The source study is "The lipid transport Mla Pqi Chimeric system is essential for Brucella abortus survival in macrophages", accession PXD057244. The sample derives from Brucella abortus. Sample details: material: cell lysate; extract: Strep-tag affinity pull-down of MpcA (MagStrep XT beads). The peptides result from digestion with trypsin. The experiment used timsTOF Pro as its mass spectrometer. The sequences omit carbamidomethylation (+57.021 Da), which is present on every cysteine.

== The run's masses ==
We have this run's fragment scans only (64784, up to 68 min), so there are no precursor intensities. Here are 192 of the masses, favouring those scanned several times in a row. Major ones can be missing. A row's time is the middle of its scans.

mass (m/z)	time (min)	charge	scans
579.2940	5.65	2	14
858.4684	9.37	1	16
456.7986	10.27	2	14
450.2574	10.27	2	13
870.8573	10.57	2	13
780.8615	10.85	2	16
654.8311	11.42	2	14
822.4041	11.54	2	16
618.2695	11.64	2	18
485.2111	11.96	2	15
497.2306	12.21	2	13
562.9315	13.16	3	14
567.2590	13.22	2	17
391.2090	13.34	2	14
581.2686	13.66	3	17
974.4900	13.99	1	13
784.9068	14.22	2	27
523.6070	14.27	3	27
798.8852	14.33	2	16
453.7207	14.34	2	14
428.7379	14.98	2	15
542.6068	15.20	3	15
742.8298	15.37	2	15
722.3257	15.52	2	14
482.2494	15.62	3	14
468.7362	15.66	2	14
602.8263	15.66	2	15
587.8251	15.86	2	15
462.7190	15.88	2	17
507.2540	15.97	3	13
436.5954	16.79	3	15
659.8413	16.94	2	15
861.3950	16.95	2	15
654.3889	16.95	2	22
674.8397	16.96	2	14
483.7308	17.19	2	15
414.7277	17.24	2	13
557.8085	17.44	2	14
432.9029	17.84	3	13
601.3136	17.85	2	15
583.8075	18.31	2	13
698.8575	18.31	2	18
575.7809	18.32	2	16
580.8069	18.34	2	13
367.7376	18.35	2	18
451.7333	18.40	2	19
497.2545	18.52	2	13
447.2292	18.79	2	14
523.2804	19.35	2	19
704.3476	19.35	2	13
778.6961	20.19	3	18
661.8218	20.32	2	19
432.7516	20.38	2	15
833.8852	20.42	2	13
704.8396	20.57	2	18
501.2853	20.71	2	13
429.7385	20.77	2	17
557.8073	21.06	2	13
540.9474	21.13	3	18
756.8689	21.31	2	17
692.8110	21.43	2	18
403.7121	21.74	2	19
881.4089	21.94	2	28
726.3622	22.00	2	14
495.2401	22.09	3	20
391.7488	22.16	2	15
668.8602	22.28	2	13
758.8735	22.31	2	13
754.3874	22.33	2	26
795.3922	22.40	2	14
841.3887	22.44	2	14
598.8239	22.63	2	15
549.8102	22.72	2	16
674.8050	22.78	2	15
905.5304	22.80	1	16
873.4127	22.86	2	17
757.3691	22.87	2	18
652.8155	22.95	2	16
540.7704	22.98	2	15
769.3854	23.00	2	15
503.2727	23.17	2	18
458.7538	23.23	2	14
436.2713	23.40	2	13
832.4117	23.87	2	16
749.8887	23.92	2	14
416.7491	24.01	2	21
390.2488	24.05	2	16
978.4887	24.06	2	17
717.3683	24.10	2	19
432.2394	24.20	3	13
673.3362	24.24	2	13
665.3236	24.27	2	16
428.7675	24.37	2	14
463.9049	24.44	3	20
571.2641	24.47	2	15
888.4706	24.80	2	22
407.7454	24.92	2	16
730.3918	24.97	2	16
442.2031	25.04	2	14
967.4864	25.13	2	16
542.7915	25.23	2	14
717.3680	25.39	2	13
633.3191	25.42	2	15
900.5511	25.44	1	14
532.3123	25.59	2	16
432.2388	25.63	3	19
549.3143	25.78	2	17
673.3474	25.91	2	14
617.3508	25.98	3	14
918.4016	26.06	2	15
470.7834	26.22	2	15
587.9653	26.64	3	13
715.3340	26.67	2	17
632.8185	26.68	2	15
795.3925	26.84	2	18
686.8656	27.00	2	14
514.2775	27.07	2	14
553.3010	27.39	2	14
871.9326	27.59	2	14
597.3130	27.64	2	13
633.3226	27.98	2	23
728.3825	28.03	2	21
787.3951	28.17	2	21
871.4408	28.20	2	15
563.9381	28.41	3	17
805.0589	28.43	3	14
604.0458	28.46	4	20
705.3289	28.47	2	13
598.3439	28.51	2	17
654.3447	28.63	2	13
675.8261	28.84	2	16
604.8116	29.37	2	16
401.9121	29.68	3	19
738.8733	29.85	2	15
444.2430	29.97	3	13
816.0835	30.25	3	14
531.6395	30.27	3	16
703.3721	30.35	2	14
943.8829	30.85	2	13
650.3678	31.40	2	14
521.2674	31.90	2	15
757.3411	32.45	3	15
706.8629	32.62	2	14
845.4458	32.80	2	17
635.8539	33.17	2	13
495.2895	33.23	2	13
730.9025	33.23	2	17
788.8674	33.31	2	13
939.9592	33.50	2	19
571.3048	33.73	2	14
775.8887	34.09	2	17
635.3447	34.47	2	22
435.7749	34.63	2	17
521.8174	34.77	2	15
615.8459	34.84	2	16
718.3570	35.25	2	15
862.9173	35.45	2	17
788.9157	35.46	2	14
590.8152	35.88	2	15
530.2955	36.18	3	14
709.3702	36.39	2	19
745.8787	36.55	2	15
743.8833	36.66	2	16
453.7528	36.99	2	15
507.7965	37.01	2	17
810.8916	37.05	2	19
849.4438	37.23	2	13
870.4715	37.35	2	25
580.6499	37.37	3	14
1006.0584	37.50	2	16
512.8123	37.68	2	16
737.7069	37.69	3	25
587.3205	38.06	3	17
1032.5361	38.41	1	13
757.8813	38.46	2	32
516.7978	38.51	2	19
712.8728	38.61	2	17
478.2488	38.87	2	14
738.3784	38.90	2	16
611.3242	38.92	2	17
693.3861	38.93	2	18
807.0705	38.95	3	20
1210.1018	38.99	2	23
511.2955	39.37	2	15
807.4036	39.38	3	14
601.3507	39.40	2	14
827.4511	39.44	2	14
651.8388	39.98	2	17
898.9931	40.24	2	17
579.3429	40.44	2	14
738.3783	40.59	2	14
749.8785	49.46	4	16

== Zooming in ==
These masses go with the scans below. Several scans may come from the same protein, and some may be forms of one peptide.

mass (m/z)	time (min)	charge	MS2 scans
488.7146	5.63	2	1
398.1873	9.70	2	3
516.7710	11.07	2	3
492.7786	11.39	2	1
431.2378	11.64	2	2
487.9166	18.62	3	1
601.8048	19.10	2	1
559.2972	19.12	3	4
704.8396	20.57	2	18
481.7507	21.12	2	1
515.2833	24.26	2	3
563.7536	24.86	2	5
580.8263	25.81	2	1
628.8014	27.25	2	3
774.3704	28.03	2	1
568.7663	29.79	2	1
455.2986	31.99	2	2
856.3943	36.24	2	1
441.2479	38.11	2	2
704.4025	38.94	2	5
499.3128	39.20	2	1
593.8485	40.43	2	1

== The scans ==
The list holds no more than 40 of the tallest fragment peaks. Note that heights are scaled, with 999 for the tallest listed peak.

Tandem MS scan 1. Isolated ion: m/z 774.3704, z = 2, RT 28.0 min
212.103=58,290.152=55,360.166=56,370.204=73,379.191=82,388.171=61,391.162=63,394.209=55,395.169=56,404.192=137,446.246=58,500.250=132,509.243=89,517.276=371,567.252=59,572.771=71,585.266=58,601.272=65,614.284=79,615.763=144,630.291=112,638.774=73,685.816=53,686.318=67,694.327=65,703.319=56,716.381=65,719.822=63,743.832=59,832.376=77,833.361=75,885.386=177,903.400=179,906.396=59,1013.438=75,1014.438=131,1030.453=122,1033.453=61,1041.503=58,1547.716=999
Sequences that fit: unidentified

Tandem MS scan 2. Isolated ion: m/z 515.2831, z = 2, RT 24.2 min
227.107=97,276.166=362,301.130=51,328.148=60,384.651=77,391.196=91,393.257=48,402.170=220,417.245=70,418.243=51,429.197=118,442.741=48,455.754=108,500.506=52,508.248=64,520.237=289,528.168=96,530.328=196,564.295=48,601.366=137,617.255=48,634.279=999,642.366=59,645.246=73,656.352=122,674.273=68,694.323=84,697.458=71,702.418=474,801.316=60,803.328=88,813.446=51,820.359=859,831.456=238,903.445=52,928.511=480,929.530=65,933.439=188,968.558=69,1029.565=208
Sequences that fit:
  TPETAIEIR | 0.99
Source protein: NADH-quinone oxidoreductase subunit J (nuoJ, Q57DU2)
Fragment annotation:
227.107=97 "unknown",276.166=362 "unknown",301.130=51 "unknown",328.148=60 "b_3",384.651=77 "unknown",391.196=91 "unknown",393.257=48 "unknown",402.170=220 "unknown",417.245=70 "y_3",418.243=51 "unknown",429.197=118 "b_4",442.741=48 "unknown",455.754=108 "y_8-H2O^2",500.506=52 "unknown",508.248=64 "unknown",520.237=289 "unknown",528.168=96 "unknown",530.328=196 "y_4",564.295=48 "unknown",601.366=137 "y_5",617.255=48 "unknown",634.279=999 "unknown",642.366=59 "unknown",645.246=73 "unknown",656.352=122 "unknown",674.273=68 "unknown",694.323=84 "unknown",697.458=71 "unknown",702.418=474 "y_6",801.316=60 "unknown",803.328=88 "unknown",813.446=51 "y_7-H2O",820.359=859 "unknown",831.456=238 "y_7",903.445=52 "unknown",928.511=480 "y_8",929.530=65 "unknown",933.439=188 "unknown",968.558=69 "unknown",1029.565=208 "unknown"

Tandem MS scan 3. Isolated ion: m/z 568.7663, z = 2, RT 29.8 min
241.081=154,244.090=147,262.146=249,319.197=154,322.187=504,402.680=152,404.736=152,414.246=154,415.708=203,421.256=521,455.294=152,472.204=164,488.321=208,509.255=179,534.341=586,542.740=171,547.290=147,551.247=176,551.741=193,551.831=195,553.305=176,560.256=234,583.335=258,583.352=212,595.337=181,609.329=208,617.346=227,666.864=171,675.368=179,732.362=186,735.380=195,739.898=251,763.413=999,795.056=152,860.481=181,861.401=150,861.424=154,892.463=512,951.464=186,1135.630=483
Sequences that fit:
  DEENDLVFR | 0.99
Source protein: Carbon-nitrogen hydrolase family protein (BruAb1_1854, Q57B17)
Fragment annotation:
241.081=154 "unknown",244.090=147 "unknown",262.146=249 "unknown",319.197=154 "unknown",322.187=504 "y_2",402.680=152 "unknown",404.736=152 "unknown",414.246=154 "unknown",415.708=203 "unknown",421.256=521 "y_3",455.294=152 "unknown",472.204=164 "internal-ENDL",488.321=208 "unknown",509.255=179 "unknown",534.341=586 "y_4",542.740=171 "unknown",547.290=147 "unknown",551.247=176 "unknown",551.741=193 "unknown",551.831=195 "unknown",553.305=176 "unknown",560.256=234 "parent-NH3^2",583.335=258 "unknown",583.352=212 "unknown",595.337=181 "unknown",609.329=208 "unknown",617.346=227 "unknown",666.864=171 "unknown",675.368=179 "unknown",732.362=186 "unknown",735.380=195 "unknown",739.898=251 "unknown",763.413=999 "y_6",795.056=152 "unknown",860.481=181 "unknown",861.401=150 "unknown",861.424=154 "unknown",892.463=512 "y_7",951.464=186 "unknown",1135.630=483 "unknown"

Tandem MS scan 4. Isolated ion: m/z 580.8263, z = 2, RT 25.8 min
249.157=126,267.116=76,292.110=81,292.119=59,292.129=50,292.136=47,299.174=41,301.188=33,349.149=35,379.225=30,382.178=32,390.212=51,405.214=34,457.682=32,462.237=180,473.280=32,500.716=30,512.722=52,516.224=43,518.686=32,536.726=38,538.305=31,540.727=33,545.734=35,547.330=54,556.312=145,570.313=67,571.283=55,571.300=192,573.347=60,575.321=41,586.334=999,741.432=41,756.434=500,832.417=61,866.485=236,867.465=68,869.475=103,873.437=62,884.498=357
Sequences that fit:
  LYQGLPVSQR | 0.99
Source protein: Methyltransferase type 11 domain-containing protein (BruAb1_1962, Q57AR8)
Fragment annotation:
249.157=126 "unknown",267.116=76 "unknown",292.110=81 "unknown",292.119=59 "unknown",292.129=50 "internal-YQ",292.136=47 "unknown",299.174=41 "internal-QGL",301.188=33 "unknown",349.149=35 "internal-YQG",379.225=30 "unknown",382.178=32 "unknown",390.212=51 "y_3",405.214=34 "b_3",457.682=32 "unknown",462.237=180 "b_4",473.280=32 "unknown",500.716=30 "unknown",512.722=52 "unknown",516.224=43 "unknown",518.686=32 "unknown",536.726=38 "unknown",538.305=31 "unknown",540.727=33 "unknown",545.734=35 "unknown",547.330=54 "a_5",556.312=145 "unknown",570.313=67 "unknown",571.283=55 "unknown",571.300=192 "unknown",573.347=60 "unknown",575.321=41 "b_5",586.334=999 "y_5",741.432=41 "unknown",756.434=500 "y_7",832.417=61 "unknown",866.485=236 "y_8-H2O",867.465=68 "y_8-NH3",869.475=103 "unknown",873.437=62 "unknown",884.498=357 "y_8"

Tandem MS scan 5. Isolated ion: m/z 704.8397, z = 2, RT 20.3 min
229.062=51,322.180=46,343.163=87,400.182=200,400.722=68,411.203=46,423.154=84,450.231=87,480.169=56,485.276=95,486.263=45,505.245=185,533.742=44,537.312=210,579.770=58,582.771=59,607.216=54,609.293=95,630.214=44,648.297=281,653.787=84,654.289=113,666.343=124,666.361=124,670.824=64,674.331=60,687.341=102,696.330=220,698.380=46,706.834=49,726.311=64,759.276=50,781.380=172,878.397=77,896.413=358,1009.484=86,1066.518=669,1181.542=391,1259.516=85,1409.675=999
Sequences that fit: no reliable match
Some peaks fit a peptide that may have been co-isolated: LNNGLDDESKFR/2 at m/z 704.35, with 537.312 is y_4; 666.361 is y_5; 781.380 is y_6; 896.413 is y_7; 1066.518 is y_9

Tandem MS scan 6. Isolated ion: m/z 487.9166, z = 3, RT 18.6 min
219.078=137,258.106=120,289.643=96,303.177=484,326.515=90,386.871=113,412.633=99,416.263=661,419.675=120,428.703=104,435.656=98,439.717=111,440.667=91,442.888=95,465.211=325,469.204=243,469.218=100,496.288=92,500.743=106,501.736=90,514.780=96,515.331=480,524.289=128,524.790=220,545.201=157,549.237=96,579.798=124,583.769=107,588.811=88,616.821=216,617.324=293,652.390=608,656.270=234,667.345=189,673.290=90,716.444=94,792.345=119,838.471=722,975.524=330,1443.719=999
Sequences that fit:
  QTGEAHWHVLQR | 0.99
Source protein: Carbon-nitrogen hydrolase family protein (BruAb1_1854, Q57B17)
Fragment annotation:
219.078=137 "unknown",258.106=120 "unknown",289.643=96 "unknown",303.177=484 "y_2",326.515=90 "unknown",386.871=113 "unknown",412.633=99 "unknown",416.263=661 "y_3",419.675=120 "unknown",428.703=104 "unknown",435.656=98 "unknown",439.717=111 "unknown",440.667=91 "unknown",442.888=95 "unknown",465.211=325 "unknown",469.204=243 "b_5-H2O",469.218=100 "unknown",496.288=92 "unknown",500.743=106 "unknown",501.736=90 "unknown",514.780=96 "unknown",515.331=480 "y_4",524.289=128 "unknown",524.790=220 "unknown",545.201=157 "unknown",549.237=96 "unknown",579.798=124 "y_9-NH3^2",583.769=107 "unknown",588.811=88 "unknown",616.821=216 "y_10^2",617.324=293 "y_10^2 13C",652.390=608 "y_5",656.270=234 "unknown",667.345=189 "y_11^2",673.290=90 "unknown",716.444=94 "unknown",792.345=119 "b_7-H2O",838.471=722 "y_6",975.524=330 "y_7",1443.719=999 "unknown"

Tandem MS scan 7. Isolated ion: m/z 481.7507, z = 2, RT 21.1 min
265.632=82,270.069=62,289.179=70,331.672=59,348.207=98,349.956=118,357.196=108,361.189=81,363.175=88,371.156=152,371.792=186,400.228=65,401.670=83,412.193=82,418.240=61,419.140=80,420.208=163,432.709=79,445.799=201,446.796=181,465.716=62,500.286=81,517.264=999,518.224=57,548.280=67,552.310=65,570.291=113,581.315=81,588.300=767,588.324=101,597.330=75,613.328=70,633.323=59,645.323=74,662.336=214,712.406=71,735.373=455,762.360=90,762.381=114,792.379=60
Sequences that fit:
  GGIFAPSGEK | 0.90
Source protein: Carbon-nitrogen hydrolase family protein (BruAb1_1854, Q57B17)
Fragment annotation:
265.632=82 "unknown",270.069=62 "unknown",289.179=70 "unknown",331.672=59 "unknown",348.207=98 "unknown",349.956=118 "unknown",357.196=108 "b_4-H2O",361.189=81 "unknown",363.175=88 "unknown",371.156=152 "internal-PSGE",371.792=186 "unknown",400.228=65 "unknown",401.670=83 "unknown",412.193=82 "unknown",418.240=61 "unknown",419.140=80 "unknown",420.208=163 "y_4",432.709=79 "unknown",445.799=201 "unknown",446.796=181 "unknown",465.716=62 "unknown",500.286=81 "unknown",517.264=999 "y_5",518.224=57 "unknown",548.280=67 "unknown",552.310=65 "unknown",570.291=113 "y_6-H2O",581.315=81 "unknown",588.300=767 "y_6",588.324=101 "unknown",597.330=75 "unknown",613.328=70 "unknown",633.323=59 "unknown",645.323=74 "unknown",662.336=214 "unknown",712.406=71 "unknown",735.373=455 "y_7",762.360=90 "unknown",762.381=114 "unknown",792.379=60 "unknown"

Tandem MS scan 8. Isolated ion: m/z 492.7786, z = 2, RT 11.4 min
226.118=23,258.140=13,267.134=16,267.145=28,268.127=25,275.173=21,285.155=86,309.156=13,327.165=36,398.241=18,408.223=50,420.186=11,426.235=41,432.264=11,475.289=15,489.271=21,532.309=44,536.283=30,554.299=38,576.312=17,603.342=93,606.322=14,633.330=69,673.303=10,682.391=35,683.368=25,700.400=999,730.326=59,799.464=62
Sequences that fit: none found

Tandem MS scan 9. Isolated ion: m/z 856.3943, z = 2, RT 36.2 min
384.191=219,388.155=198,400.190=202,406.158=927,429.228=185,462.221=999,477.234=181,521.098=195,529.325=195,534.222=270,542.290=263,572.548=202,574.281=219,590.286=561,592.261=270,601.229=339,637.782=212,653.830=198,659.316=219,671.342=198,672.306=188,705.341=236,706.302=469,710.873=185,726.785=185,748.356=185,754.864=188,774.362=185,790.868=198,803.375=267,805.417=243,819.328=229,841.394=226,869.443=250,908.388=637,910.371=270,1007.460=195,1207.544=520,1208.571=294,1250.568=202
Sequences that fit:
  EFEVSLVCASQKEDA | 0.99
Source protein: Carbon-nitrogen hydrolase family protein (BruAb1_1854, Q57B17)
Fragment annotation:
384.191=219 "unknown",388.155=198 "b_3-H2O",400.190=202 "unknown",406.158=927 "b_3",429.228=185 "unknown",462.221=999 "y_4",477.234=181 "unknown",521.098=195 "unknown",529.325=195 "unknown",534.222=270 "unknown",542.290=263 "unknown",572.548=202 "unknown",574.281=219 "unknown",590.286=561 "y_5",592.261=270 "b_5",601.229=339 "unknown",637.782=212 "unknown",653.830=198 "y_12^2",659.316=219 "unknown",671.342=198 "unknown",672.306=188 "unknown",705.341=236 "b_6",706.302=469 "unknown",710.873=185 "unknown",726.785=185 "unknown",748.356=185 "y_7",754.864=188 "unknown",774.362=185 "unknown",790.868=198 "unknown",803.375=267 "unknown",805.417=243 "unknown",819.328=229 "unknown",841.394=226 "unknown",869.443=250 "unknown",908.388=637 "y_8",910.371=270 "unknown",1007.460=195 "y_9",1207.544=520 "y_11",1208.571=294 "unknown",1250.568=202 "b_11"

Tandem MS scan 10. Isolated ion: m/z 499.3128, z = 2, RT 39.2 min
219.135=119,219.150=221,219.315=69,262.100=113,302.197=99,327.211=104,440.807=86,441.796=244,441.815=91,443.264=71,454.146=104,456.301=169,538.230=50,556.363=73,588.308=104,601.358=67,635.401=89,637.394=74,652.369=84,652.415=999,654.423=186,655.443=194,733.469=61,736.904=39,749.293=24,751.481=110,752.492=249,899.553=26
Sequences that fit:
  VFVPVLAPR | 0.99
Source protein: Methyltransferase type 11 domain-containing protein (BruAb1_1962, Q57AR8)
Fragment annotation:
219.135=119 "unknown",219.150=221 "a_2",219.315=69 "unknown",262.100=113 "unknown",302.197=99 "unknown",327.211=104 "unknown",440.807=86 "unknown",441.796=244 "unknown",441.815=91 "unknown",443.264=71 "b_4",454.146=104 "unknown",456.301=169 "y_4",538.230=50 "unknown",556.363=73 "unknown",588.308=104 "unknown",601.358=67 "unknown",635.401=89 "unknown",637.394=74 "unknown",652.369=84 "unknown",652.415=999 "y_6",654.423=186 "unknown",655.443=194 "unknown",733.469=61 "unknown",736.904=39 "unknown",749.293=24 "unknown",751.481=110 "y_7",752.492=249 "unknown",899.553=26 "unknown"

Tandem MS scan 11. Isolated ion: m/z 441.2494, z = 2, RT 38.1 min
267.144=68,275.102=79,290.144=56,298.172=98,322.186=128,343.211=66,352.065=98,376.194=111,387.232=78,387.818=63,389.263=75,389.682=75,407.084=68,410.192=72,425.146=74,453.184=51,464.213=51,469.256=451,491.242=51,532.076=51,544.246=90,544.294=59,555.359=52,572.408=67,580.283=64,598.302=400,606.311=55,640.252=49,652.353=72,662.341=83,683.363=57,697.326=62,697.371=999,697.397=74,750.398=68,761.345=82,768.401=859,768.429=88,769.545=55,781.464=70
Sequences that fit:
  IAVEFFR | 0.99
Source protein: Phosphatidylglycerol--prolipoprotein diacylglyceryl transferase (lgt, Q57BY9)
Fragment annotation:
267.144=68 "unknown",275.102=79 "unknown",290.144=56 "unknown",298.172=98 "unknown",322.186=128 "y_2",343.211=66 "unknown",352.065=98 "unknown",376.194=111 "y_6-NH3^2",387.232=78 "unknown",387.818=63 "unknown",389.263=75 "unknown",389.682=75 "unknown",407.084=68 "unknown",410.192=72 "unknown",425.146=74 "unknown",453.184=51 "unknown",464.213=51 "unknown",469.256=451 "y_3",491.242=51 "unknown",532.076=51 "unknown",544.246=90 "unknown",544.294=59 "unknown",555.359=52 "unknown",572.408=67 "unknown",580.283=64 "y_4-H2O",598.302=400 "y_4",606.311=55 "unknown",640.252=49 "unknown",652.353=72 "unknown",662.341=83 "unknown",683.363=57 "unknown",697.326=62 "unknown",697.371=999 "y_5",697.397=74 "unknown",750.398=68 "y_6-H2O",761.345=82 "unknown",768.401=859 "y_6",768.429=88 "unknown",769.545=55 "unknown",781.464=70 "unknown"

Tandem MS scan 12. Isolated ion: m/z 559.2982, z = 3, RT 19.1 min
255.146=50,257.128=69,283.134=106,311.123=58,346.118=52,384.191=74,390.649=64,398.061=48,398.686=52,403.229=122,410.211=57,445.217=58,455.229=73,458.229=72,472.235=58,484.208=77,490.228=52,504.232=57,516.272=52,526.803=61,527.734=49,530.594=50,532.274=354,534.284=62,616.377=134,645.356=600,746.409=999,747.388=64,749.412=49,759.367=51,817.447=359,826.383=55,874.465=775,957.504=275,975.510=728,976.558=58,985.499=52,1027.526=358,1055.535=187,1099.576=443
Sequences that fit: none found

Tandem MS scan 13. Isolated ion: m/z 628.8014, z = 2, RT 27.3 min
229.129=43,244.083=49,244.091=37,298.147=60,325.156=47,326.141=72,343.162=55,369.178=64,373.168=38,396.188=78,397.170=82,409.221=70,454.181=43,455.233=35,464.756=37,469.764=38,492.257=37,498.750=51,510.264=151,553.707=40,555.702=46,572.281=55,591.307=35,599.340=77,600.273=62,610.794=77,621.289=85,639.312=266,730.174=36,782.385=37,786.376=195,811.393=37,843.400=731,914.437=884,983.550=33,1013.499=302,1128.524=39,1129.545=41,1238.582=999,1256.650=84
Sequences that fit:
  QDVAGFETYAR | 0.99
Source protein: DnaJ domain protein (BruAb1_1440, Q57C64)
Fragment annotation:
229.129=43 "y_2-NH3",244.083=49 "unknown",244.091=37 "b_2",298.147=60 "unknown",325.156=47 "b_3-H2O",326.141=72 "b_3-NH3",343.162=55 "b_3",369.178=64 "unknown",373.168=38 "unknown",396.188=78 "b_4-H2O",397.170=82 "b_4-NH3",409.221=70 "y_3",454.181=43 "unknown",455.233=35 "unknown",464.756=37 "unknown",469.764=38 "unknown",492.257=37 "y_4-H2O",498.750=51 "y_9-NH3^2",510.264=151 "y_4",553.707=40 "unknown",555.702=46 "unknown",572.281=55 "unknown",591.307=35 "unknown",599.340=77 "unknown",600.273=62 "b_6-H2O",610.794=77 "unknown",621.289=85 "y_5-H2O",639.312=266 "y_5",730.174=36 "unknown",782.385=37 "unknown",786.376=195 "y_6",811.393=37 "unknown",843.400=731 "y_7",914.437=884 "y_8",983.550=33 "unknown",1013.499=302 "y_9",1128.524=39 "y_10",1129.545=41 "unknown",1238.582=999 "unknown",1256.650=84 "unknown"

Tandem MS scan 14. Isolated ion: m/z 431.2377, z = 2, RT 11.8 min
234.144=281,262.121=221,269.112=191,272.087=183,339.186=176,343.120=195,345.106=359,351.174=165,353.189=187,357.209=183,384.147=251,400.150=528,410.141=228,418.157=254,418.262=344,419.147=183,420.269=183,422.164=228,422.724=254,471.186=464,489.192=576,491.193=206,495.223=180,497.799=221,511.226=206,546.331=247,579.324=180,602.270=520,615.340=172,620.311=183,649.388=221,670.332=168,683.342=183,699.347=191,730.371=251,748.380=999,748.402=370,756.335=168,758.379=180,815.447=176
Sequences that fit:
  LSDQSAIK | 0.95
Source protein: Surface antigen domain-containing protein (BruAb1_0440, Q57EU8)
Fragment annotation:
234.144=281 "unknown",262.121=221 "unknown",269.112=191 "unknown",272.087=183 "unknown",339.186=176 "unknown",343.120=195 "unknown",345.106=359 "unknown",351.174=165 "unknown",353.189=187 "unknown",357.209=183 "unknown",384.147=251 "unknown",400.150=528 "unknown",410.141=228 "unknown",418.157=254 "internal-SDQS",418.262=344 "y_4",419.147=183 "unknown",420.269=183 "unknown",422.164=228 "unknown",422.724=254 "parent-NH3^2",471.186=464 "unknown",489.192=576 "unknown",491.193=206 "unknown",495.223=180 "unknown",497.799=221 "unknown",511.226=206 "unknown",546.331=247 "y_5",579.324=180 "unknown",602.270=520 "b_6",615.340=172 "unknown",620.311=183 "unknown",649.388=221 "unknown",670.332=168 "unknown",683.342=183 "unknown",699.347=191 "unknown",730.371=251 "y_7-H2O",748.380=999 "y_7",748.402=370 "unknown",756.335=168 "unknown",758.379=180 "unknown",815.447=176 "unknown"

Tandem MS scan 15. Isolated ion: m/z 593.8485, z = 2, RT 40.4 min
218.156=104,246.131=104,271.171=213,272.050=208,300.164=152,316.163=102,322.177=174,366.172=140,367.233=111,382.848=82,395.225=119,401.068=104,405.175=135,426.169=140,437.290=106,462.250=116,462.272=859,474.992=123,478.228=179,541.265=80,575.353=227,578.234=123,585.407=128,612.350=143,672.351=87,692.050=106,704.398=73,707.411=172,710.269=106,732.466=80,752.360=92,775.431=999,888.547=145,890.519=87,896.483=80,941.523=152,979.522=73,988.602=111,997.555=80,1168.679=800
Sequences that fit:
  QAVIAELPFAK | 0.90
Source protein: Carbon-nitrogen hydrolase family protein (BruAb1_1854, Q57B17)
Fragment annotation:
218.156=104 "unknown",246.131=104 "unknown",271.171=213 "unknown",272.050=208 "unknown",300.164=152 "unknown",316.163=102 "internal-PFA",322.177=174 "unknown",366.172=140 "unknown",367.233=111 "unknown",382.848=82 "unknown",395.225=119 "b_4-NH3",401.068=104 "unknown",405.175=135 "unknown",426.169=140 "unknown",437.290=106 "unknown",462.250=116 "unknown",462.272=859 "y_4",474.992=123 "unknown",478.228=179 "unknown",541.265=80 "unknown",575.353=227 "y_5",578.234=123 "unknown",585.407=128 "unknown",612.350=143 "unknown",672.351=87 "unknown",692.050=106 "unknown",704.398=73 "y_6",707.411=172 "b_7-H2O",710.269=106 "unknown",732.466=80 "unknown",752.360=92 "unknown",775.431=999 "y_7",888.547=145 "unknown",890.519=87 "unknown",896.483=80 "unknown",941.523=152 "unknown",979.522=73 "unknown",988.602=111 "unknown",997.555=80 "unknown",1168.679=800 "unknown"

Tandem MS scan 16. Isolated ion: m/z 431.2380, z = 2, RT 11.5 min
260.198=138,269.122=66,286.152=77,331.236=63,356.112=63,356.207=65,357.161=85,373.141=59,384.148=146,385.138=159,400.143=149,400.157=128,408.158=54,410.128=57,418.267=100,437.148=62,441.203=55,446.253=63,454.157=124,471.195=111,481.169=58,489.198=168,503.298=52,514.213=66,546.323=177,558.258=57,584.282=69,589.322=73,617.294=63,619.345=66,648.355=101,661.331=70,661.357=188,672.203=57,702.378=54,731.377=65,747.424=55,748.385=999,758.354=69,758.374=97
The same precursor as scan 14 and at about the same time. Recurring here: scan 14's y_4, y_5 and y_7.
Sequences that fit:
  LSDQSAIK | 0.99
Source protein: Surface antigen domain-containing protein (BruAb1_0440, Q57EU8)
Fragment annotation:
260.198=138 "y_2",269.122=66 "unknown",286.152=77 "unknown",331.236=63 "y_3",356.112=63 "unknown",356.207=65 "unknown",357.161=85 "unknown",373.141=59 "unknown",384.148=146 "unknown",385.138=159 "unknown",400.143=149 "unknown",400.157=128 "unknown",408.158=54 "unknown",410.128=57 "unknown",418.267=100 "y_4",437.148=62 "unknown",441.203=55 "unknown",446.253=63 "unknown",454.157=124 "unknown",471.195=111 "unknown",481.169=58 "unknown",489.198=168 "unknown",503.298=52 "unknown",514.213=66 "b_5-NH3",546.323=177 "y_5",558.258=57 "unknown",584.282=69 "unknown",589.322=73 "unknown",617.294=63 "unknown",619.345=66 "unknown",648.355=101 "unknown",661.331=70 "unknown",661.357=188 "y_6",672.203=57 "unknown",702.378=54 "unknown",731.377=65 "unknown",747.424=55 "unknown",748.385=999 "y_7",758.354=69 "unknown",758.374=97 "unknown"

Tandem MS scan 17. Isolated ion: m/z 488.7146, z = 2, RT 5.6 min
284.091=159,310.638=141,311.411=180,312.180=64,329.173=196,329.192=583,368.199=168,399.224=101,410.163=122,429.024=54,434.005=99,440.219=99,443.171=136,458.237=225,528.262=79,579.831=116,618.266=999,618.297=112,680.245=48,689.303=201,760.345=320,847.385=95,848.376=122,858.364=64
Sequences that fit:
  ESAACEPGR | 0.99
Source protein: Carbon-nitrogen hydrolase family protein (BruAb1_1854, Q57B17)
Fragment annotation:
284.091=159 "unknown",310.638=141 "unknown",311.411=180 "unknown",312.180=64 "unknown",329.173=196 "unknown",329.192=583 "y_3",368.199=168 "unknown",399.224=101 "unknown",410.163=122 "unknown",429.024=54 "unknown",434.005=99 "unknown",440.219=99 "y_4-H2O",443.171=136 "unknown",458.237=225 "y_4",528.262=79 "unknown",579.831=116 "unknown",618.266=999 "y_5",618.297=112 "unknown",680.245=48 "unknown",689.303=201 "y_6",760.345=320 "y_7",847.385=95 "y_8",848.376=122 "unknown",858.364=64 "unknown"

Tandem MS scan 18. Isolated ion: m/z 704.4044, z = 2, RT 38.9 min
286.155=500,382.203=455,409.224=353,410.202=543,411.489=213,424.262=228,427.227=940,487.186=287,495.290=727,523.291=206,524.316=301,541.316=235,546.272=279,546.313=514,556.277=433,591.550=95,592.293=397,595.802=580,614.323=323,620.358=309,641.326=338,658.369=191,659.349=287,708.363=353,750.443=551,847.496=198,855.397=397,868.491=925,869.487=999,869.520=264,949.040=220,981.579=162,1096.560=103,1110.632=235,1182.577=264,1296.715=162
Sequences that fit:
  LGQGALPIPDVATR | 0.90
Source protein: NADH-quinone oxidoreductase subunit J (nuoJ, Q57DU2)
Fragment annotation:
286.155=500 "unknown",382.203=455 "unknown",409.224=353 "b_5-H2O",410.202=543 "b_5-NH3",411.489=213 "unknown",424.262=228 "unknown",427.227=940 "b_5",487.186=287 "unknown",495.290=727 "unknown",523.291=206 "b_6-NH3",524.316=301 "unknown",541.316=235 "unknown",546.272=279 "unknown",546.313=514 "y_11-H2O^2",556.277=433 "unknown",591.550=95 "unknown",592.293=397 "unknown",595.802=580 "unknown",614.323=323 "unknown",620.358=309 "unknown",641.326=338 "y_6-NH3",658.369=191 "unknown",659.349=287 "unknown",708.363=353 "unknown",750.443=551 "b_8",847.496=198 "b_9",855.397=397 "unknown",868.491=925 "y_8",869.487=999 "unknown",869.520=264 "unknown",949.040=220 "unknown",981.579=162 "y_9",1096.560=103 "unknown",1110.632=235 "unknown",1182.577=264 "unknown",1296.715=162 "unknown"

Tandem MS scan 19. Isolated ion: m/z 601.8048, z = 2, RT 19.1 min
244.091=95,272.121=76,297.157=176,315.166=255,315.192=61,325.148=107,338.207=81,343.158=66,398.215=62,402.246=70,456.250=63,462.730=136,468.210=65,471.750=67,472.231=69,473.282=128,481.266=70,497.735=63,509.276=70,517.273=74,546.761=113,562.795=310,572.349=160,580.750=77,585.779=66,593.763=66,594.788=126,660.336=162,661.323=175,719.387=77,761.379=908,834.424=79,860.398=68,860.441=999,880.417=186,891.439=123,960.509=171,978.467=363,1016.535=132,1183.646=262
Sequences that fit:
  ADGVVTQDEIR | 0.99
Source protein: DnaJ domain protein (BruAb1_1440, Q57C64)
Fragment annotation:
244.091=95 "b_3",272.121=76 "internal-DGV",297.157=176 "unknown",315.166=255 "a_4",315.192=61 "unknown",325.148=107 "b_4-H2O",338.207=81 "unknown",343.158=66 "b_4",398.215=62 "unknown",402.246=70 "unknown",456.250=63 "unknown",462.730=136 "unknown",468.210=65 "unknown",471.750=67 "y_8-NH3^2",472.231=69 "unknown",473.282=128 "unknown",481.266=70 "unknown",497.735=63 "unknown",509.276=70 "unknown",517.273=74 "unknown",546.761=113 "unknown",562.795=310 "unknown",572.349=160 "unknown",580.750=77 "unknown",585.779=66 "unknown",593.763=66 "unknown",594.788=126 "unknown",660.336=162 "y_5",661.323=175 "unknown",719.387=77 "unknown",761.379=908 "y_6",834.424=79 "unknown",860.398=68 "unknown",860.441=999 "y_7",880.417=186 "unknown",891.439=123 "unknown",960.509=171 "unknown",978.467=363 "unknown",1016.535=132 "y_9",1183.646=262 "unknown"

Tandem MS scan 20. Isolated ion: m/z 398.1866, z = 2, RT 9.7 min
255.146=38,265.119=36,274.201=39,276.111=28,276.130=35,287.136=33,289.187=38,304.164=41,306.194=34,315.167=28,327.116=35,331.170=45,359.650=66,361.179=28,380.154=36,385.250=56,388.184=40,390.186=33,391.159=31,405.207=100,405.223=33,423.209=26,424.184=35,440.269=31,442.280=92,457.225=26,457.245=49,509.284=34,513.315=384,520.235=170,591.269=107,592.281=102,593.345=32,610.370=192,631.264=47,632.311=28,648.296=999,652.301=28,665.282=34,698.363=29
Sequences that fit:
  FGADTER | 0.99
Source protein: Methyltransferase type 11 domain-containing protein (BruAb1_1962, Q57AR8)
Fragment annotation:
255.146=38 "unknown",265.119=36 "unknown",274.201=39 "unknown",276.111=28 "unknown",276.130=35 "b_3",287.136=33 "y_2-NH3",289.187=38 "unknown",304.164=41 "y_2",306.194=34 "unknown",315.167=28 "unknown",327.116=35 "unknown",331.170=45 "unknown",359.650=66 "unknown",361.179=28 "unknown",380.154=36 "unknown",385.250=56 "unknown",388.184=40 "y_3-NH3",390.186=33 "unknown",391.159=31 "b_4",405.207=100 "y_3",405.223=33 "unknown",423.209=26 "unknown",424.184=35 "unknown",440.269=31 "unknown",442.280=92 "unknown",457.225=26 "unknown",457.245=49 "unknown",509.284=34 "unknown",513.315=384 "unknown",520.235=170 "y_4",591.269=107 "y_5",592.281=102 "unknown",593.345=32 "unknown",610.370=192 "unknown",631.264=47 "y_6-NH3",632.311=28 "unknown",648.296=999 "y_6",652.301=28 "unknown",665.282=34 "unknown",698.363=29 "unknown"

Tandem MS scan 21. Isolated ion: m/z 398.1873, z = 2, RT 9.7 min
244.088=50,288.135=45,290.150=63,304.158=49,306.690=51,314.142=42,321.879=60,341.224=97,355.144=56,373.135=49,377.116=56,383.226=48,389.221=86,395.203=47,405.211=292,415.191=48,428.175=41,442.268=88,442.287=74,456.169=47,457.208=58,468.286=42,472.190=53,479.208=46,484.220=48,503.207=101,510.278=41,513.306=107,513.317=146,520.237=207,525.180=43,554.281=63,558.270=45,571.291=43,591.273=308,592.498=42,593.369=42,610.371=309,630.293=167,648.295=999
Same precursor as scan 20 and at about the same time. Recurring here: that scan's y_2, y_3, y_4, y_5 and y_6.
Sequences that fit:
  FGADTER | 0.99
Source protein: Methyltransferase type 11 domain-containing protein (BruAb1_1962, Q57AR8)
Fragment annotation:
244.088=50 "unknown",288.135=45 "unknown",290.150=63 "unknown",304.158=49 "y_2",306.690=51 "unknown",314.142=42 "unknown",321.879=60 "unknown",341.224=97 "unknown",355.144=56 "unknown",373.135=49 "unknown",377.116=56 "unknown",383.226=48 "unknown",389.221=86 "unknown",395.203=47 "unknown",405.211=292 "y_3",415.191=48 "unknown",428.175=41 "unknown",442.268=88 "unknown",442.287=74 "unknown",456.169=47 "unknown",457.208=58 "unknown",468.286=42 "unknown",472.190=53 "unknown",479.208=46 "unknown",484.220=48 "unknown",503.207=101 "y_4-NH3",510.278=41 "unknown",513.306=107 "unknown",513.317=146 "unknown",520.237=207 "y_4",525.180=43 "unknown",554.281=63 "unknown",558.270=45 "unknown",571.291=43 "unknown",591.273=308 "y_5",592.498=42 "unknown",593.369=42 "unknown",610.371=309 "unknown",630.293=167 "unknown",648.295=999 "y_6"

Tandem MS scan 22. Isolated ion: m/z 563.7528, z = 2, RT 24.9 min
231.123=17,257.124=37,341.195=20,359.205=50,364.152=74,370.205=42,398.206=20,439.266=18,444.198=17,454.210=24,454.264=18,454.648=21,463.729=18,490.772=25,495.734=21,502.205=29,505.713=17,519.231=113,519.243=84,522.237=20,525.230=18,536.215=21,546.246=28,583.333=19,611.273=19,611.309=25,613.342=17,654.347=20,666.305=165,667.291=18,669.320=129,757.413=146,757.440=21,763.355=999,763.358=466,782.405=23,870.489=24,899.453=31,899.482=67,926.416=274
Sequences that fit:
  EAYPFCSPR | 0.99
Source protein: DNA gyrase inhibitor YacG (yacG, Q2YPC3)
Fragment annotation:
231.123=17 "unknown",257.124=37 "unknown",341.195=20 "y_3-H2O",359.205=50 "y_3",364.152=74 "b_3",370.205=42 "unknown",398.206=20 "unknown",439.266=18 "unknown",444.198=17 "unknown",454.210=24 "unknown",454.264=18 "unknown",454.648=21 "unknown",463.729=18 "unknown",490.772=25 "unknown",495.734=21 "unknown",502.205=29 "y_4-NH3",505.713=17 "unknown",519.231=113 "y_4",519.243=84 "unknown",522.237=20 "unknown",525.230=18 "unknown",536.215=21 "unknown",546.246=28 "unknown",583.333=19 "unknown",611.273=19 "unknown",611.309=25 "unknown",613.342=17 "unknown",654.347=20 "unknown",666.305=165 "y_5",667.291=18 "unknown",669.320=129 "unknown",757.413=146 "unknown",757.440=21 "unknown",763.355=999 "y_6",763.358=466 "unknown",782.405=23 "unknown",870.489=24 "unknown",899.453=31 "unknown",899.482=67 "unknown",926.416=274 "y_7"

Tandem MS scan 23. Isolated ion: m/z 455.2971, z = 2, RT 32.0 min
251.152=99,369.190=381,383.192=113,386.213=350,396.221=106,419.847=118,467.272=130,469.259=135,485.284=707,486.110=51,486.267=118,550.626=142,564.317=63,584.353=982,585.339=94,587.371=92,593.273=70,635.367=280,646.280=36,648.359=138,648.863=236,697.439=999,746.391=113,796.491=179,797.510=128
Sequences that fit:
  LVIVVPNR | 0.99
Source protein: Methyltransferase type 11 domain-containing protein (BruAb1_1962, Q57AR8)
Fragment annotation:
251.152=99 "unknown",369.190=381 "y_3-NH3",383.192=113 "unknown",386.213=350 "y_3",396.221=106 "unknown",419.847=118 "unknown",467.272=130 "y_4-H2O",469.259=135 "unknown",485.284=707 "y_4",486.110=51 "unknown",486.267=118 "unknown",550.626=142 "unknown",564.317=63 "unknown",584.353=982 "y_5",585.339=94 "unknown",587.371=92 "unknown",593.273=70 "unknown",635.367=280 "unknown",646.280=36 "unknown",648.359=138 "unknown",648.863=236 "unknown",697.439=999 "y_6",746.391=113 "unknown",796.491=179 "y_7",797.510=128 "unknown"

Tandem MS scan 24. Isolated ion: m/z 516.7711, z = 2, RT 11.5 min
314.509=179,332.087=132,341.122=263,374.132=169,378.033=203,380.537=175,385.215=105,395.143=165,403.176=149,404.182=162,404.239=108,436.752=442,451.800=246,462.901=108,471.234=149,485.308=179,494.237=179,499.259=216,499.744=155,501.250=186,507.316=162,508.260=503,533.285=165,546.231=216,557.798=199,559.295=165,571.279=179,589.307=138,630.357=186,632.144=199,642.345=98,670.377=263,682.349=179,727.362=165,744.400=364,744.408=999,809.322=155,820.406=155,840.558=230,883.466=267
Sequences that fit:
  CKNIDLNR | 0.45
Source protein: DNA gyrase inhibitor YacG (yacG, Q2YPC3), if the peptide is right
Fragment annotation:
314.509=179 "unknown",332.087=132 "unknown",341.122=263 "unknown",374.132=169 "unknown",378.033=203 "unknown",380.537=175 "unknown",385.215=105 "y_3-NH3",395.143=165 "unknown",403.176=149 "b_3",404.182=162 "unknown",404.239=108 "unknown",436.752=442 "y_7^2",451.800=246 "unknown",462.901=108 "unknown",471.234=149 "unknown",485.308=179 "unknown",494.237=179 "unknown",499.259=216 "y_4-H2O",499.744=155 "unknown",501.250=186 "unknown",507.316=162 "unknown",508.260=503 "parent-NH3^2",533.285=165 "unknown",546.231=216 "unknown",557.798=199 "unknown",559.295=165 "unknown",571.279=179 "unknown",589.307=138 "unknown",630.357=186 "y_5",632.144=199 "unknown",642.345=98 "unknown",670.377=263 "unknown",682.349=179 "unknown",727.362=165 "y_6-NH3",744.400=364 "y_6",744.408=999 "unknown",809.322=155 "unknown",820.406=155 "unknown",840.558=230 "unknown",883.466=267 "unknown"

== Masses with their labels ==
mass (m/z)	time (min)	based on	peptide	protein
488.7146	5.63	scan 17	ESAACEPGR	Carbon-nitrogen hydrolase family protein (Q57B17)
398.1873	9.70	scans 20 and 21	FGADTER	Methyltransferase type 11 domain-containing protein (Q57AR8)
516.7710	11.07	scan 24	CKNIDLNR (only a guess)	yacG, if the peptide is right
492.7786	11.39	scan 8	unassigned	-
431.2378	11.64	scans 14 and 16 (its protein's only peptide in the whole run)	LSDQSAIK	Surface antigen domain-containing protein (Q57EU8) (rests on one peptide)
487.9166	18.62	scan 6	QTGEAHWHVLQR	Carbon-nitrogen hydrolase family protein (Q57B17)
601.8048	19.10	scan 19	ADGVVTQDEIR	DnaJ domain protein (Q57C64)
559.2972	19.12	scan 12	unassigned	-
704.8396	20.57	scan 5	unassigned	-
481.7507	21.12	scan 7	GGIFAPSGEK	Carbon-nitrogen hydrolase family protein (Q57B17)
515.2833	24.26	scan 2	TPETAIEIR	nuoJ
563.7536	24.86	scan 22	EAYPFCSPR	yacG
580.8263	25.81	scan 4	LYQGLPVSQR	Methyltransferase type 11 domain-containing protein (Q57AR8)
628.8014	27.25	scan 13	QDVAGFETYAR	DnaJ domain protein (Q57C64)
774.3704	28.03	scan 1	unassigned	-
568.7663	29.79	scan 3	DEENDLVFR	Carbon-nitrogen hydrolase family protein (Q57B17)
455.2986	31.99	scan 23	LVIVVPNR	Methyltransferase type 11 domain-containing protein (Q57AR8)
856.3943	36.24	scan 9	EFEVSLVCASQKEDA	Carbon-nitrogen hydrolase family protein (Q57B17)
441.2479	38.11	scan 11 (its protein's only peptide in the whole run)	IAVEFFR	lgt (rests on one peptide)
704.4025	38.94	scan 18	LGQGALPIPDVATR	nuoJ
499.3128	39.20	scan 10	VFVPVLAPR	Methyltransferase type 11 domain-containing protein (Q57AR8)
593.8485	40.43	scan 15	QAVIAELPFAK	Carbon-nitrogen hydrolase family protein (Q57B17)

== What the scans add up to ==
- Scans 2 and 18: 2 peptides of NADH-quinone oxidoreductase subunit J (nuoJ, Q57DU2). These scans cover residues 121-134 and 189-197 of its 205 residues.
- Scans 3, 6, 7, 9, 15 and 17: 6 peptides of Carbon-nitrogen hydrolase family protein (BruAb1_1854, Q57B17). These scans cover residues 61-69, 100-109, 131-150, 185-196 and 270-284 of its 284 residues.
- Scans 4, 10, 20, 21 and 23: 4 peptides of Methyltransferase type 11 domain-containing protein (BruAb1_1962, Q57AR8). These scans cover residues 53-59, 128-135, 216-225 and 230-238 of its 259 residues.
- Scans 13 and 19: 2 peptides of DnaJ domain protein (BruAb1_1440, Q57C64). These scans cover residues 56-66 and 91-101 of its 236 residues.